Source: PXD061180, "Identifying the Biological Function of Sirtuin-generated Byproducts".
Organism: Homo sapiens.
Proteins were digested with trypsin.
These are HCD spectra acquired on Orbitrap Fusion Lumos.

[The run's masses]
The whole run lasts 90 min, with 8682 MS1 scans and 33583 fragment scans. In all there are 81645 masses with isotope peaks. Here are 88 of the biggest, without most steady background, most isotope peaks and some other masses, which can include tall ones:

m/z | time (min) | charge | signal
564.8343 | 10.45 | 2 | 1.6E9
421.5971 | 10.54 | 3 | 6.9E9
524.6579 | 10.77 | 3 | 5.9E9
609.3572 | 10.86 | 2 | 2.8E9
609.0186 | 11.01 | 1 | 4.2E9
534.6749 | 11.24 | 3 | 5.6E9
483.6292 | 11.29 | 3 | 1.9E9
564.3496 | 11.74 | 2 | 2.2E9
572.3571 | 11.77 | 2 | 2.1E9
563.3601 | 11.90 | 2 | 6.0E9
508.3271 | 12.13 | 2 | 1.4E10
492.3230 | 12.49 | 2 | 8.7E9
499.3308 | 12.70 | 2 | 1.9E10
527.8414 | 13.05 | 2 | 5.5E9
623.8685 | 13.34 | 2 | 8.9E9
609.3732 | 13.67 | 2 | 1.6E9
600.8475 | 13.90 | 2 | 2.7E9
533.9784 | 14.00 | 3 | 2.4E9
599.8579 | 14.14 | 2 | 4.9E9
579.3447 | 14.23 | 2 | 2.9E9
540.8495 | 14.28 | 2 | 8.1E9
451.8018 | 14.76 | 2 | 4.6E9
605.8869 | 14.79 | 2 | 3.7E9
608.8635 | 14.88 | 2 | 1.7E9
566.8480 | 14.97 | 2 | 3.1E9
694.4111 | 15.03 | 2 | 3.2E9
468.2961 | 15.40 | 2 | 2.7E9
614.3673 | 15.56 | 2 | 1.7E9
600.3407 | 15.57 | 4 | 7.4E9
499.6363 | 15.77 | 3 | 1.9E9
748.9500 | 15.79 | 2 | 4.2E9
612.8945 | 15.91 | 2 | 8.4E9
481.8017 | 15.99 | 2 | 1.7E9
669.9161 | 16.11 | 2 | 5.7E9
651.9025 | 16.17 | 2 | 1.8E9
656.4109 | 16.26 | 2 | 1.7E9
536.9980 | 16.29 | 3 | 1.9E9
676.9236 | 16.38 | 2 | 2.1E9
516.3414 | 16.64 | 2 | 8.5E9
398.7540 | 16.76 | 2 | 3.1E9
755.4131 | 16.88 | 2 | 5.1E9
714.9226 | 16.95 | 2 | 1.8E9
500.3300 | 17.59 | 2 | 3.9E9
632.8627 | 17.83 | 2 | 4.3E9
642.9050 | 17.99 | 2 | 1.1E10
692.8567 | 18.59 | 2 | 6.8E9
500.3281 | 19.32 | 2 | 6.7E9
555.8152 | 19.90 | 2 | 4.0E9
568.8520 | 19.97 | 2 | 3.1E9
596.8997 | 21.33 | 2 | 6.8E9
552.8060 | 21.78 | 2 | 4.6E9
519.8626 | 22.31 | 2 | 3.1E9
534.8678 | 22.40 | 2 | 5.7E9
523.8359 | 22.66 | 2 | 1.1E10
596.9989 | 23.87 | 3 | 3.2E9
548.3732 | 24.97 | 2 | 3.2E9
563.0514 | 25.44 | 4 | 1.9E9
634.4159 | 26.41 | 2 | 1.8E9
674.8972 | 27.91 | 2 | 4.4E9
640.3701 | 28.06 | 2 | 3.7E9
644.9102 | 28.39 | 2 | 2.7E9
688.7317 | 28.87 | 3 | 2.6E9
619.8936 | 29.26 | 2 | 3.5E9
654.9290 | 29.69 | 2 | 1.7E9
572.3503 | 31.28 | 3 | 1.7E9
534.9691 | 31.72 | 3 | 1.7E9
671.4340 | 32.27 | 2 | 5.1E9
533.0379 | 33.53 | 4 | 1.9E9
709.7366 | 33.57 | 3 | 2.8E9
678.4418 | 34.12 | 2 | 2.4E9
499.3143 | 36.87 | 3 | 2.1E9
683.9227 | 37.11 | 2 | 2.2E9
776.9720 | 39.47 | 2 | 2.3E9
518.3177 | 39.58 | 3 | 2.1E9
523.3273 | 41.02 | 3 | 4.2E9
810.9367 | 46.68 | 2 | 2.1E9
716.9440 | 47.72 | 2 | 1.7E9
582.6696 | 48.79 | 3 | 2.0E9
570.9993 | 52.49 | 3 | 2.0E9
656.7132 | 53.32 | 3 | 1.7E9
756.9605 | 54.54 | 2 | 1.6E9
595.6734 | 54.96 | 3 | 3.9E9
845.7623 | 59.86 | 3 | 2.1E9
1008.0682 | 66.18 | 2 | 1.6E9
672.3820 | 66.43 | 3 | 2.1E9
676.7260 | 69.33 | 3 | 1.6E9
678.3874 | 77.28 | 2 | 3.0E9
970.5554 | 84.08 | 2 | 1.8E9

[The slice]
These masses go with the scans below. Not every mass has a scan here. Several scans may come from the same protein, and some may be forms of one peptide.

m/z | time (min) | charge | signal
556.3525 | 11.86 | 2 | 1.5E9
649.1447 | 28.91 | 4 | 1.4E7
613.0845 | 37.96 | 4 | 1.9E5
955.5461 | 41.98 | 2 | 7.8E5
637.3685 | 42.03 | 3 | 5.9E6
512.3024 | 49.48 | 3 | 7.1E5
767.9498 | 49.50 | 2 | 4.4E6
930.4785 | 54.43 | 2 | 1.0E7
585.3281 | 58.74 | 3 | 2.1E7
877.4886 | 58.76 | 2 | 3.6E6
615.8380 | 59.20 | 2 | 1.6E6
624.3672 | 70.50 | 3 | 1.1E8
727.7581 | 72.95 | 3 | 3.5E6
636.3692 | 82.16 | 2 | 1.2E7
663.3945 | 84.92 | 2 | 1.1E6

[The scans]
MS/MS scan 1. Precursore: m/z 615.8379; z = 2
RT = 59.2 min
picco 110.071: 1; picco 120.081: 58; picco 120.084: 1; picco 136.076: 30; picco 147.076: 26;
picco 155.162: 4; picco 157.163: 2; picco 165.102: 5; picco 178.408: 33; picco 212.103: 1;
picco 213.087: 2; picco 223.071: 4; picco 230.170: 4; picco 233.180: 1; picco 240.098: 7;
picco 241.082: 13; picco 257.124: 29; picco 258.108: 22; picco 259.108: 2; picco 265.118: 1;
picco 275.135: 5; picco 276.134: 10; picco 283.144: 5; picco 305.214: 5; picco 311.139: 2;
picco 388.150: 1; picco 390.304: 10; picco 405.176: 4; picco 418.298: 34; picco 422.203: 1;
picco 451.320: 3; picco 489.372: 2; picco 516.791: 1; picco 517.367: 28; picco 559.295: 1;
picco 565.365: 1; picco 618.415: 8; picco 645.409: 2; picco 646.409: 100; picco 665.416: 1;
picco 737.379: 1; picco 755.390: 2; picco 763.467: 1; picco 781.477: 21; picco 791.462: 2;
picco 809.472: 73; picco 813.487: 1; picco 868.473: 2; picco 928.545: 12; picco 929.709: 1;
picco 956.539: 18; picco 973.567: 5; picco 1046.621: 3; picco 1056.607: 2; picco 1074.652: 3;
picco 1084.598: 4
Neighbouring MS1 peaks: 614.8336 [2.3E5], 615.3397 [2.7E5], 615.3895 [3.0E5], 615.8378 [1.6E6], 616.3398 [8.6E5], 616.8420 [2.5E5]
Ion assignments: 147.08 y1; 275.14 y2; 422.20 y3; 418.30 b1; 517.37 b2; 646.41 b3; 809.47 b4; 956.54 b5; 1084.60 b6; 257.12 y2-H2O; 258.11 y2-NH3; 405.18 y3-NH3; 791.46 b4-H2O; 390.30 a1; 489.37 a2; 618.42 a3; 781.48 a4; 928.55 a5; 1056.61 a6; 276.13 FQ internal; 283.14 YF-CO internal; 311.14 YF internal; 120.08 immonium F; 136.08 immonium Y; 305.21 tag ion
Possible sequences:
  [+304.2071]-LVEYFQQ [high, 99%]
Protein: E3 SUMO-protein ligase ZBED1 (ZBED1, O96006)

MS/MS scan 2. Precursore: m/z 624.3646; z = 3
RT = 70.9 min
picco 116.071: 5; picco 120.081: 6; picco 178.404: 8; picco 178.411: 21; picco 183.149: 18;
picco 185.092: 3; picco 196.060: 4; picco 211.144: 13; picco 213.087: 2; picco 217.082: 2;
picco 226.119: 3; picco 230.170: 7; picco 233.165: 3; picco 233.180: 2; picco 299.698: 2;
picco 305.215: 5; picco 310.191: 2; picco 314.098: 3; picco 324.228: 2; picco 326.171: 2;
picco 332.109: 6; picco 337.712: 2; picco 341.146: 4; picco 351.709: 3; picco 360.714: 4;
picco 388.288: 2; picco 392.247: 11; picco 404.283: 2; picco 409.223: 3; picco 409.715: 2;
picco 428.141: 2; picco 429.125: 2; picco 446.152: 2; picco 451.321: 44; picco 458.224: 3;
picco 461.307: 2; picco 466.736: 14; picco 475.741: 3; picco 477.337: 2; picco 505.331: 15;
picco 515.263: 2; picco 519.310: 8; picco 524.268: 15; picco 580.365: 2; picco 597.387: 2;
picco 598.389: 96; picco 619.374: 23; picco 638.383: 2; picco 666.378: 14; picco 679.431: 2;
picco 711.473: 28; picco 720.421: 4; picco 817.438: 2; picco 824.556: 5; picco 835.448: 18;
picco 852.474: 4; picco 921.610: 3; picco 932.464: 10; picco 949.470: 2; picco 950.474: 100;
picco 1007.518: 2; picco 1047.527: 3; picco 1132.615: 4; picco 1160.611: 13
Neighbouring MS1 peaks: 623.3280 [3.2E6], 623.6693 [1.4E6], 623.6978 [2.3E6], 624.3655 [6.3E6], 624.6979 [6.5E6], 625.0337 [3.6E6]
Ion assignments: 451.32 y1; 598.39 y2; 299.70 y2²⁺; 711.47 y3; 824.56 y4; 921.61 y5; 461.31 y5²⁺; 392.25 b1; 505.33 b2; 619.37 b3; 720.42 b4; 835.45 b5; 950.47 b6; 1047.53 b7; 1160.61 b8; 817.44 b5-H2O; 932.46 b6-H2O; 477.34 a2; 1132.62 a8; 183.15 PL-CO internal; 185.09 DP-CO internal; 211.14 PL internal; 213.09 DP internal; 217.08 TD internal; 314.10 TDD-H2O internal; 324.23 PLI internal; 326.17 DPL internal; 332.11 TDD internal; 446.15 NTDD internal; 120.08 immonium F; 305.22 tag ion
Possible sequences:
  [+304.2071]-SLNTDDPLIFK[+304.2071] [high, 99%]
Protein: Adenosine deaminase (ADA, P00813)

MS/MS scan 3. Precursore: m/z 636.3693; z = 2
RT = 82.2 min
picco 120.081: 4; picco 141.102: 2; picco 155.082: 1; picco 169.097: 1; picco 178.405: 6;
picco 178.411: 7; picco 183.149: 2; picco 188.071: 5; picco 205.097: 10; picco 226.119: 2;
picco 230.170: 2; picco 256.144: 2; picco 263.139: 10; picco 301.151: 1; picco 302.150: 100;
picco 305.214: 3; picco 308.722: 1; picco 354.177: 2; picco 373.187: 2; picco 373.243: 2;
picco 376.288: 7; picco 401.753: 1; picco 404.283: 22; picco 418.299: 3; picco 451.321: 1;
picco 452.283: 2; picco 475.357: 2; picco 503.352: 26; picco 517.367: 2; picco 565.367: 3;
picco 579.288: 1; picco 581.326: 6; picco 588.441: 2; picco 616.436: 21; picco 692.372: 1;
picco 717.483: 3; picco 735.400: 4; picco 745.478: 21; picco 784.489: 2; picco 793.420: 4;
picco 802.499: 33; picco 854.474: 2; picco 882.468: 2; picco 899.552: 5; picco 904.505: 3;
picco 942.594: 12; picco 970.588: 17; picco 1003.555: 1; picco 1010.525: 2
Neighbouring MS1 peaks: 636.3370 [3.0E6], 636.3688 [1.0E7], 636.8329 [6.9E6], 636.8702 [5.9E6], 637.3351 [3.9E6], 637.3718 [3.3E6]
Ion assignments: 205.10 y1; 302.15 y2; 373.19 y3; 404.28 b1; 503.35 b2; 616.44 b3; 745.48 b4; 802.50 b5; 899.55 b6; 970.59 b7; 784.49 b5-H2O; 376.29 a1; 475.36 a2; 588.44 a3; 717.48 a4; 942.59 a7; 141.10 PA-CO internal; 155.08 GP internal; 169.10 PA internal; 226.12 GPA internal; 305.21 tag ion
Possible sequences:
  [+304.2071]-VVLEGPAPW [high, 99%]
Protein: PDZ and LIM domain protein 7 (PDLIM7, Q9NR12)

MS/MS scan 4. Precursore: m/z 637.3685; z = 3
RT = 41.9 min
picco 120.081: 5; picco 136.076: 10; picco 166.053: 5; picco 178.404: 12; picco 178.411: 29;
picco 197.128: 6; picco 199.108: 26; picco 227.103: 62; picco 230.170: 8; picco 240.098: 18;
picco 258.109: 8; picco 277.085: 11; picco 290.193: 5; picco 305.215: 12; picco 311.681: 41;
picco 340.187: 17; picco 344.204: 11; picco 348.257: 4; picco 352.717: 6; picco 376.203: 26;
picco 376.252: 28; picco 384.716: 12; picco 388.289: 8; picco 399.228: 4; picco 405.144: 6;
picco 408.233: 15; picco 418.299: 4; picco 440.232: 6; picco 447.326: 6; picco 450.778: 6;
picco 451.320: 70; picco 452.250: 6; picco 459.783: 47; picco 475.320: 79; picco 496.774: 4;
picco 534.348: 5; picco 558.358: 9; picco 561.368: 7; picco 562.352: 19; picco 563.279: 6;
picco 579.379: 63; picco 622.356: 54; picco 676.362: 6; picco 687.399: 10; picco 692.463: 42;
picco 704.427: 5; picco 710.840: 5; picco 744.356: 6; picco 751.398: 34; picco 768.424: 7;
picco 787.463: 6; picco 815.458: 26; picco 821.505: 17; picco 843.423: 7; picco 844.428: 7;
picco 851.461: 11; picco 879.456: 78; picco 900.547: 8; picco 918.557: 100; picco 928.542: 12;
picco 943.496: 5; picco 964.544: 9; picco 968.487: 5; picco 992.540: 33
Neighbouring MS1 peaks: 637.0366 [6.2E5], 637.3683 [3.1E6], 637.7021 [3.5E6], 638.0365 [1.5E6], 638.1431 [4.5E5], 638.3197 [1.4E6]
Ion assignments: 451.32 y1; 579.38 y2; 290.19 y2²⁺; 692.46 y3; 821.51 y4; 918.56 y5; 459.78 y5²⁺; 376.25 b1; 475.32 b2; 622.36 b3; 751.40 b4; 879.46 b5; 992.54 b6; 561.37 y2-H2O; 562.35 y2-NH3; 900.55 y5-H2O; 450.78 y5-H2O²⁺; 558.36 b3-CH4SO; 687.40 b4-CH4SO; 815.46 b5-CH4SO; 928.54 b6-CH4SO; 348.26 a1; 447.33 a2; 851.46 a5; 964.54 a6; 199.11 PE-CO internal; 227.10 PE internal; 240.10 EQ-H2O internal; 258.11 EQ internal; 277.09 M[+15.9949]E internal; 340.19 IPE internal; 405.14 M[+15.9949]EQ internal; 305.22 tag ion
Possible sequences:
  [+304.2071]-AVM[+15.9949]EQIPEIQK[+304.2071] [high, 99%]
Protein: Exportin-5 (XPO5, Q9HAV4)

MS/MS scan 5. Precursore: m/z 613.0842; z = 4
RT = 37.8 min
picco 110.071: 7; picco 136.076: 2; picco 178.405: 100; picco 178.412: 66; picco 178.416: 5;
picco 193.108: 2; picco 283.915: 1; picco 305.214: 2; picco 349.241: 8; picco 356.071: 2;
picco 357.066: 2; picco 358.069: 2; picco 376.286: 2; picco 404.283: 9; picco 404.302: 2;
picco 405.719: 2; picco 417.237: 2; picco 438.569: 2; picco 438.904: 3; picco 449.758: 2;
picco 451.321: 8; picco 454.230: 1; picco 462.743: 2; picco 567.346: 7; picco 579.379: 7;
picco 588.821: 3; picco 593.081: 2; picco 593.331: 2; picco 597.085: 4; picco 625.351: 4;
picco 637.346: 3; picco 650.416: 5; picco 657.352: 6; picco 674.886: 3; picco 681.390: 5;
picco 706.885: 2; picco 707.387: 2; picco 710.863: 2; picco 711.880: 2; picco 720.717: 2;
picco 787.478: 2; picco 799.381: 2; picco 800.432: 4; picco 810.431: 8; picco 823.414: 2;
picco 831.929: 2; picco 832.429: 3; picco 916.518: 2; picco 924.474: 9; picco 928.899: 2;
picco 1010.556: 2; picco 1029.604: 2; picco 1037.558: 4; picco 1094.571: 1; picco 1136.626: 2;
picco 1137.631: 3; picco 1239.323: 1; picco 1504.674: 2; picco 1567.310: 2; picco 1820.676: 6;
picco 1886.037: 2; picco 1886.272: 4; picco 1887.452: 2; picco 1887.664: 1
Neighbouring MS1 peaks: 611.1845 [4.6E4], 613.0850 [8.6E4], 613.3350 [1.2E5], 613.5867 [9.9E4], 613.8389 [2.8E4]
Ion assignments: 451.32 y1; 579.38 y2; 650.42 y3; 787.48 y4; 916.52 y5; 1029.60 y6; 588.82 y7²⁺; 657.35 y8²⁺; 438.57 y8³⁺; 706.89 y9²⁺; 404.28 b1; 567.35 b2; 681.39 b3; 810.43 b4; 924.47 b5; 1037.56 b6; 1136.63 b7; 637.35 b8²⁺; 710.86 b9²⁺; 831.93 b11²⁺; 449.76 y5-H2O²⁺; 625.35 y8-CH4SO²⁺; 674.89 y9-CH4SO²⁺; 823.41 b11-NH3²⁺; 376.29 a1; 597.09 p-CH4SO⁴⁺; 110.07 immonium H; 136.08 immonium Y; 305.21 tag ion; 438.90 y8³⁺ iso1; 707.39 y9²⁺ iso1; 832.43 b11²⁺ iso1; 1137.63 b7 iso1
Possible sequences:
  [+304.2071]-VYNENLVHM[+15.9949]IEHAQK[+304.2071] [high, 99%]
Protein: Pre-mRNA-splicing factor SPF27 (BCAS2, O75934)

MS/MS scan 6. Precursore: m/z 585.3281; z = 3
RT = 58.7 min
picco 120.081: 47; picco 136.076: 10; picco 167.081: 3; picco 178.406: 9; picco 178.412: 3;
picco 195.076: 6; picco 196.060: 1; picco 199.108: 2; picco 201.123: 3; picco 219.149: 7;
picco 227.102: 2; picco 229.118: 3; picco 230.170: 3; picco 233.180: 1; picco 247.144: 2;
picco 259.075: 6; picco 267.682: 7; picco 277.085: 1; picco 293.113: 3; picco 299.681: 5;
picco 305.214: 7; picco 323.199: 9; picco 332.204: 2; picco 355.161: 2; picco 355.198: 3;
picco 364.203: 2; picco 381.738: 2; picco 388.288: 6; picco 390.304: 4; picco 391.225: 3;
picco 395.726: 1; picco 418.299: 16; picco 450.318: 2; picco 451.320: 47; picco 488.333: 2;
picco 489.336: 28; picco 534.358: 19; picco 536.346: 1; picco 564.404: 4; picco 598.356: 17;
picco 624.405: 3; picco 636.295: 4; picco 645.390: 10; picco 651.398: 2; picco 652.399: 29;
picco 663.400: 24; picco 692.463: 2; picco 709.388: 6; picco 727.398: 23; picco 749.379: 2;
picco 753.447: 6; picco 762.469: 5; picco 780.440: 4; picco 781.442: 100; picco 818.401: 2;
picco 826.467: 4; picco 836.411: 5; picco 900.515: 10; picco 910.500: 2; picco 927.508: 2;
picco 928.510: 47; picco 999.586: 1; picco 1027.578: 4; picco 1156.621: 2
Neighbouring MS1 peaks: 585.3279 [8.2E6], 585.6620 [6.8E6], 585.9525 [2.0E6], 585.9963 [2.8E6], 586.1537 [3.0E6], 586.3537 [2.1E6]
Ion assignments: 451.32 y1; 598.36 y2; 299.68 y2²⁺; 727.40 y3; 364.20 y3²⁺; 826.47 y4; 418.30 b1; 489.34 b2; 652.40 b3; 781.44 b4; 928.51 b5; 1027.58 b6; 1156.62 b7; 534.36 y2-CH4SO; 267.68 y2-CH4SO²⁺; 663.40 y3-CH4SO; 709.39 y3-H2O; 332.20 y3-CH4SO²⁺; 355.20 y3-H2O²⁺; 762.47 y4-CH4SO; 910.50 b5-H2O; 390.30 a1; 624.41 a3; 753.45 a4; 900.52 a5; 999.59 a6; 201.12 VE-CO internal; 219.15 FV-CO internal; 229.12 VE internal; 247.14 FV internal; 259.08 EM[+15.9949]-H2O internal; 277.09 EM[+15.9949] internal; 293.11 YE internal; 120.08 immonium F; 136.08 immonium Y; 305.21 tag ion
Possible sequences:
  [+304.2071]-IAYEFVEM[+15.9949]K[+304.2071] [high, 99%]
Protein: Adenosine deaminase (ADA, P00813)

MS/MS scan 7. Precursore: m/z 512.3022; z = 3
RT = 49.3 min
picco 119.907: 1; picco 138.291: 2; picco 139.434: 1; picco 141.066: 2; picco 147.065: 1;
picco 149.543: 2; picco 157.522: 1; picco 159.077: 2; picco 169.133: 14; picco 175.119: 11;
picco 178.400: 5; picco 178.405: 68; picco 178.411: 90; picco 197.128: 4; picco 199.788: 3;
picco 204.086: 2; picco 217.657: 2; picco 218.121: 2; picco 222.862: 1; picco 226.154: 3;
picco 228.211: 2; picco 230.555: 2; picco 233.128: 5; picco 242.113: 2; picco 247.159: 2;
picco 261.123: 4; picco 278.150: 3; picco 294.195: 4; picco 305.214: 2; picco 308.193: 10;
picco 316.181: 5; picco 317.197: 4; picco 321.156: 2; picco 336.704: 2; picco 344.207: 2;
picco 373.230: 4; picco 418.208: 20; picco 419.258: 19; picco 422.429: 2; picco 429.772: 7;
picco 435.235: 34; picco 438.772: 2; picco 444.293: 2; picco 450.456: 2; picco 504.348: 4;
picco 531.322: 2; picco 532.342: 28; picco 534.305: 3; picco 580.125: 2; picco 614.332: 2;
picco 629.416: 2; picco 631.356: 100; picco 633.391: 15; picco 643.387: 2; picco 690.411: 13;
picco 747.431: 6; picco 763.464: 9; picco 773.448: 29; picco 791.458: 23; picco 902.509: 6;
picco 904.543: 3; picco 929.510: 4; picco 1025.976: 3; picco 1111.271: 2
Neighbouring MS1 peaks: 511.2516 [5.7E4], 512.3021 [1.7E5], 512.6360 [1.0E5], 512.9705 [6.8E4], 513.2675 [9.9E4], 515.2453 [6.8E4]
Ion assignments: 175.12 y1; 435.24 y3; 218.12 y3²⁺; 534.31 y4; 631.36 y5; 316.18 y5²⁺; 902.51 y8; 419.26 b1; 532.34 b2; 633.39 b3; 690.41 b4; 791.46 b5; 904.54 b6; 321.16 y2-NH3; 418.21 y3-NH3; 614.33 y5-NH3; 773.45 b5-H2O; 504.35 a2; 763.46 a5; 141.07 TG-H2O internal; 159.08 TG internal; 169.13 PV-CO internal; 197.13 PV internal; 233.13 PY-CO internal; 261.12 PY internal; 305.21 tag ion
Possible sequences:
  [+304.2071]-NLTGTIPVPYR [high, 99%]
Protein: Tumor susceptibility gene 101 protein (TSG101, Q99816)

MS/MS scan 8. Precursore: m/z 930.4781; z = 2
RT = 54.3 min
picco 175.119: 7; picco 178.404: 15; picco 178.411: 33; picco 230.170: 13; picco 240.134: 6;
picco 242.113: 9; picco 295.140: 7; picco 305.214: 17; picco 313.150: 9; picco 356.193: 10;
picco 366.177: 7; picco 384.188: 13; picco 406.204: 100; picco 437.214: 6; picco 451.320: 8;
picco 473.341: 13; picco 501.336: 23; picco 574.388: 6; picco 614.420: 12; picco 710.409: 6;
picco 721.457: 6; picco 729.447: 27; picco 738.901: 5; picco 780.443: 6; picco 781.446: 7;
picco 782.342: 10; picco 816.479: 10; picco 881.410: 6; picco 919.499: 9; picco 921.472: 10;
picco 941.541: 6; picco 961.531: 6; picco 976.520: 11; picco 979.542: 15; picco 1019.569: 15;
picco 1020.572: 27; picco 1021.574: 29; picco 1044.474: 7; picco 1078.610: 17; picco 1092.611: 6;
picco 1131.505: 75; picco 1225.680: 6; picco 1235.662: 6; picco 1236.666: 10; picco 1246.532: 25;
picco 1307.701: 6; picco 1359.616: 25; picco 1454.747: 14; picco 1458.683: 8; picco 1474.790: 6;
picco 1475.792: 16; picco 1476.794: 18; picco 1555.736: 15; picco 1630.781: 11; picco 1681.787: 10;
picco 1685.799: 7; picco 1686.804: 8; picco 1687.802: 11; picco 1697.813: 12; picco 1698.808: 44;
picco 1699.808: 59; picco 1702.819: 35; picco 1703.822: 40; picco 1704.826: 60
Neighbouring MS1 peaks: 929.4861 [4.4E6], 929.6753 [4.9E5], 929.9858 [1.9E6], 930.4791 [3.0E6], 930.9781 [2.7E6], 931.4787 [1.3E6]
Ion assignments: 175.12 y1; 406.20 y4; 782.34 y7; 881.41 y8; 1044.47 y9; 1131.51 y10; 1246.53 y11; 1359.62 y12; 1458.68 y13; 501.34 b2; 614.42 b3; 729.45 b4; 816.48 b5; 979.54 b6; 1078.61 b7; 1225.68 b8; 1454.75 b10; 961.53 b6-H2O; 473.34 a2; 921.47 p-H2O²⁺; 305.21 tag ion
Possible sequences:
  [+304.2071]-PVLDSYVFNDGSSR [high, 99%]
Protein: Tumor susceptibility gene 101 protein (TSG101, Q99816)

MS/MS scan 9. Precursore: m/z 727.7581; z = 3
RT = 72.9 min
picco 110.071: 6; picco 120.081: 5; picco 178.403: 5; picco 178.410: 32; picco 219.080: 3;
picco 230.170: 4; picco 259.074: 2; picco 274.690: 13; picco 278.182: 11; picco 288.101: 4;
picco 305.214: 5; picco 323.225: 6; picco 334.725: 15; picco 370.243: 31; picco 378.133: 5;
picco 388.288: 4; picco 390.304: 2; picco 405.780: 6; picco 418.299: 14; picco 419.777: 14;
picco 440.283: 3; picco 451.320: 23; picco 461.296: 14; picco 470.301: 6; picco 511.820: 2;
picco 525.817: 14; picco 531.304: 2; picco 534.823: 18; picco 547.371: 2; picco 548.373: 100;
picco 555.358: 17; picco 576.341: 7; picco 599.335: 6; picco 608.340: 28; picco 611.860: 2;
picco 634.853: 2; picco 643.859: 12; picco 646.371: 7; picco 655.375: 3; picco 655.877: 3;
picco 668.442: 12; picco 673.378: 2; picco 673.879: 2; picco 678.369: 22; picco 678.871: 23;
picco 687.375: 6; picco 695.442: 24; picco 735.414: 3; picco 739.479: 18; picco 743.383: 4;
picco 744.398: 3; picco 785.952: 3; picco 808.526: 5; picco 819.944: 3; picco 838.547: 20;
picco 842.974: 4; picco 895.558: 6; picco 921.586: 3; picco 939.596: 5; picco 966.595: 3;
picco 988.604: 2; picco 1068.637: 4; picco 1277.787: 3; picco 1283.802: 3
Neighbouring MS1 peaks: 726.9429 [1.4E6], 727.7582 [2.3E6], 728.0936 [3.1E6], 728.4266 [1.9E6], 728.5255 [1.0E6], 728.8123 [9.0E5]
Ion assignments: 451.32 y1; 548.37 y2; 274.69 y2²⁺; 695.44 y3; 808.53 y4; 895.56 y5; 966.60 y6; 418.30 b1; 555.36 b2; 278.18 b2²⁺; 668.44 b3; 334.73 b3²⁺; 739.48 b4; 370.24 b4²⁺; 838.55 b5; 419.78 b5²⁺; 939.60 b6; 470.30 b6²⁺; 1068.64 b7; 534.82 b7²⁺; 608.34 b8²⁺; 643.86 b9²⁺; 687.38 b10²⁺; 921.59 b6-H2O; 461.30 b6-H2O²⁺; 525.82 b7-H2O²⁺; 599.34 b8-H2O²⁺; 634.85 b9-H2O²⁺; 678.37 b10-H2O²⁺; 390.30 a1; 219.08 M[+15.9949]A internal; 378.13 TEM[+15.9949] internal; 110.07 immonium H; 120.08 immonium F; 305.21 tag ion; 678.87 b10-H2O²⁺ iso1
Possible sequences:
  [+304.2071]-IHLAVTEM[+15.9949]ASLFPK[+304.2071] [high, 99%]
Protein: ARF GTPase-activating protein GIT1 (GIT1, Q9Y2X7)

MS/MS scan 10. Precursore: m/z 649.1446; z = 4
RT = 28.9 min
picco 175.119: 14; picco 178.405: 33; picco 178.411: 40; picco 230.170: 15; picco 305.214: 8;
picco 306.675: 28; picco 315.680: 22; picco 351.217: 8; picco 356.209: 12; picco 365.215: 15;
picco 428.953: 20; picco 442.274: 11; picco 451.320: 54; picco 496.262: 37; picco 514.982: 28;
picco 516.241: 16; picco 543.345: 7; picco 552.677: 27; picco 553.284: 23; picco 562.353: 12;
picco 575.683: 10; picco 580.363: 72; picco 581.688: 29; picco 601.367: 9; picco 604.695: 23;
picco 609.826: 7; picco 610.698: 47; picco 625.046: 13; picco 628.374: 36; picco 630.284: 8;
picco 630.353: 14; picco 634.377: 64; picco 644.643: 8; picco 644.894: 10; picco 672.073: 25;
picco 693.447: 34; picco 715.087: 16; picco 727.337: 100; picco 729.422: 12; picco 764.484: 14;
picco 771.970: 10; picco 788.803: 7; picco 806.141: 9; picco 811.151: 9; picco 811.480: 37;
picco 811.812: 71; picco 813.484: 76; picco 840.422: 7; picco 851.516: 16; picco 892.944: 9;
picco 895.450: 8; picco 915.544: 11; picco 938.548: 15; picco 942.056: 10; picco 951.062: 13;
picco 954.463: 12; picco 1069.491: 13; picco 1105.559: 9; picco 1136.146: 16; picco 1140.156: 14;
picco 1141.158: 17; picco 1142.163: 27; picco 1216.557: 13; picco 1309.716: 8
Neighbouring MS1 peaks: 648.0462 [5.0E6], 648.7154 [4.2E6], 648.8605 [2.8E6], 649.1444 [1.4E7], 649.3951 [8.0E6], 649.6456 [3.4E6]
Ion assignments: 451.32 y1; 580.36 y2; 693.45 y3; 764.48 y4; 851.52 y5; 938.55 y6; 1309.72 y9; 428.95 b3³⁺; 771.97 b5²⁺; 514.98 b5³⁺; 552.68 b6³⁺; 581.69 b7³⁺; 915.54 b8²⁺; 610.70 b8³⁺; 951.06 b9²⁺; 634.38 b9³⁺; 672.07 b10³⁺; 715.09 b11³⁺; 562.35 y2-H2O; 942.06 b9-H2O²⁺; 644.64 p-H2O⁴⁺; 644.89 p-NH3⁴⁺; 305.21 tag ion
Possible sequences:
  [+304.2071]-K[+304.2071]K[+304.2071]DEELSSALEK[+304.2071] [high, 99%]
Protein: Tumor susceptibility gene 101 protein (TSG101, Q99816)

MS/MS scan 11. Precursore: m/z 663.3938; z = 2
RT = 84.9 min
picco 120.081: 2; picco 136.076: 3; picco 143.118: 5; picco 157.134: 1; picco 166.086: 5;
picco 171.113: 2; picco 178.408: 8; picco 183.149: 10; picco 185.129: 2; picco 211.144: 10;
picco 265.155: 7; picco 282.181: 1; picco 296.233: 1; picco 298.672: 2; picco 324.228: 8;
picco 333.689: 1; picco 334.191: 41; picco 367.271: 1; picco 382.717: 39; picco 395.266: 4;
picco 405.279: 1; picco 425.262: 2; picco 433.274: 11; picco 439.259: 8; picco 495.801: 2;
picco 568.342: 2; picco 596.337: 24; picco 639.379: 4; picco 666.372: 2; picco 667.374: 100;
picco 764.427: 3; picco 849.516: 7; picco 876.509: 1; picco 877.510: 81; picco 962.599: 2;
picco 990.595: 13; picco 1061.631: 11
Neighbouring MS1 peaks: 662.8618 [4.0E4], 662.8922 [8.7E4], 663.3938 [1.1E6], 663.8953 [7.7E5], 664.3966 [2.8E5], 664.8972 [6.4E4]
Ion assignments: 166.09 y1; 265.16 y2; 433.27 b1; 596.34 b2; 667.37 b3; 764.43 b4; 877.51 b5; 990.60 b6; 1061.63 b7; 405.28 a1; 568.34 a2; 639.38 a3; 849.52 a5; 962.60 a6; 143.12 AV-CO internal; 157.13 LA-CO internal; 171.11 AV internal; 183.15 PL-CO internal; 185.13 LA internal; 211.14 PL internal; 282.18 APL internal; 324.23 PLL internal; 395.27 APLL internal; 120.08 immonium F; 136.08 immonium Y
Possible sequences:
  [+304.2071]-QYAPLLAVF [high, 99%]
Protein: eIF5-mimic protein 1 (BZW2, Q9Y6E2)

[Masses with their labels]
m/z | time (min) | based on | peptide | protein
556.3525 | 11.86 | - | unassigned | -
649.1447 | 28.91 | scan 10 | [+304.2071]-K[+304.2071]K[+304.2071]DEELSSALEK[+304.2071] | TSG101
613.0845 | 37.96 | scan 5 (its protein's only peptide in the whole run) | [+304.2071]-VYNENLVHM[+15.9949]IEHAQK[+304.2071] | BCAS2 (rests on one peptide)
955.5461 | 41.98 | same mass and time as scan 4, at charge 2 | [+304.2071]-AVM[+15.9949]EQIPEIQK[+304.2071] | XPO5
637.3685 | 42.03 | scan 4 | [+304.2071]-AVM[+15.9949]EQIPEIQK[+304.2071] | XPO5
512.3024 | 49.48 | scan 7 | [+304.2071]-NLTGTIPVPYR | TSG101
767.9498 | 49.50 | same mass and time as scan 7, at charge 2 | [+304.2071]-NLTGTIPVPYR | TSG101
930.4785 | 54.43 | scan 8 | [+304.2071]-PVLDSYVFNDGSSR | TSG101
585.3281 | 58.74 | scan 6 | [+304.2071]-IAYEFVEM[+15.9949]K[+304.2071] | ADA
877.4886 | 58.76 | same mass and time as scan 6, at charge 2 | [+304.2071]-IAYEFVEM[+15.9949]K[+304.2071] | ADA
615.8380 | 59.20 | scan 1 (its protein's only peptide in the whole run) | [+304.2071]-LVEYFQQ | ZBED1 (rests on one peptide)
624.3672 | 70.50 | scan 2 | [+304.2071]-SLNTDDPLIFK[+304.2071] | ADA
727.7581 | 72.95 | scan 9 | [+304.2071]-IHLAVTEM[+15.9949]ASLFPK[+304.2071] | GIT1
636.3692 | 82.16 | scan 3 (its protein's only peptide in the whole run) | [+304.2071]-VVLEGPAPW | PDLIM7 (rests on one peptide)
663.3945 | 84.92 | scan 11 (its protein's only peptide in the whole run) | [+304.2071]-QYAPLLAVF | BZW2 (rests on one peptide)

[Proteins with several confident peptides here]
- Scans 2 and 6: 2 peptides of Adenosine deaminase (ADA, P00813). These scans cover residues 82-90 and 291-301 of its 363 residues.
- Scans 7, 8 and 10: 3 peptides of Tumor susceptibility gene 101 protein (TSG101, Q99816). These scans cover residues 37-50, 54-64 and 293-304 of its 390 residues.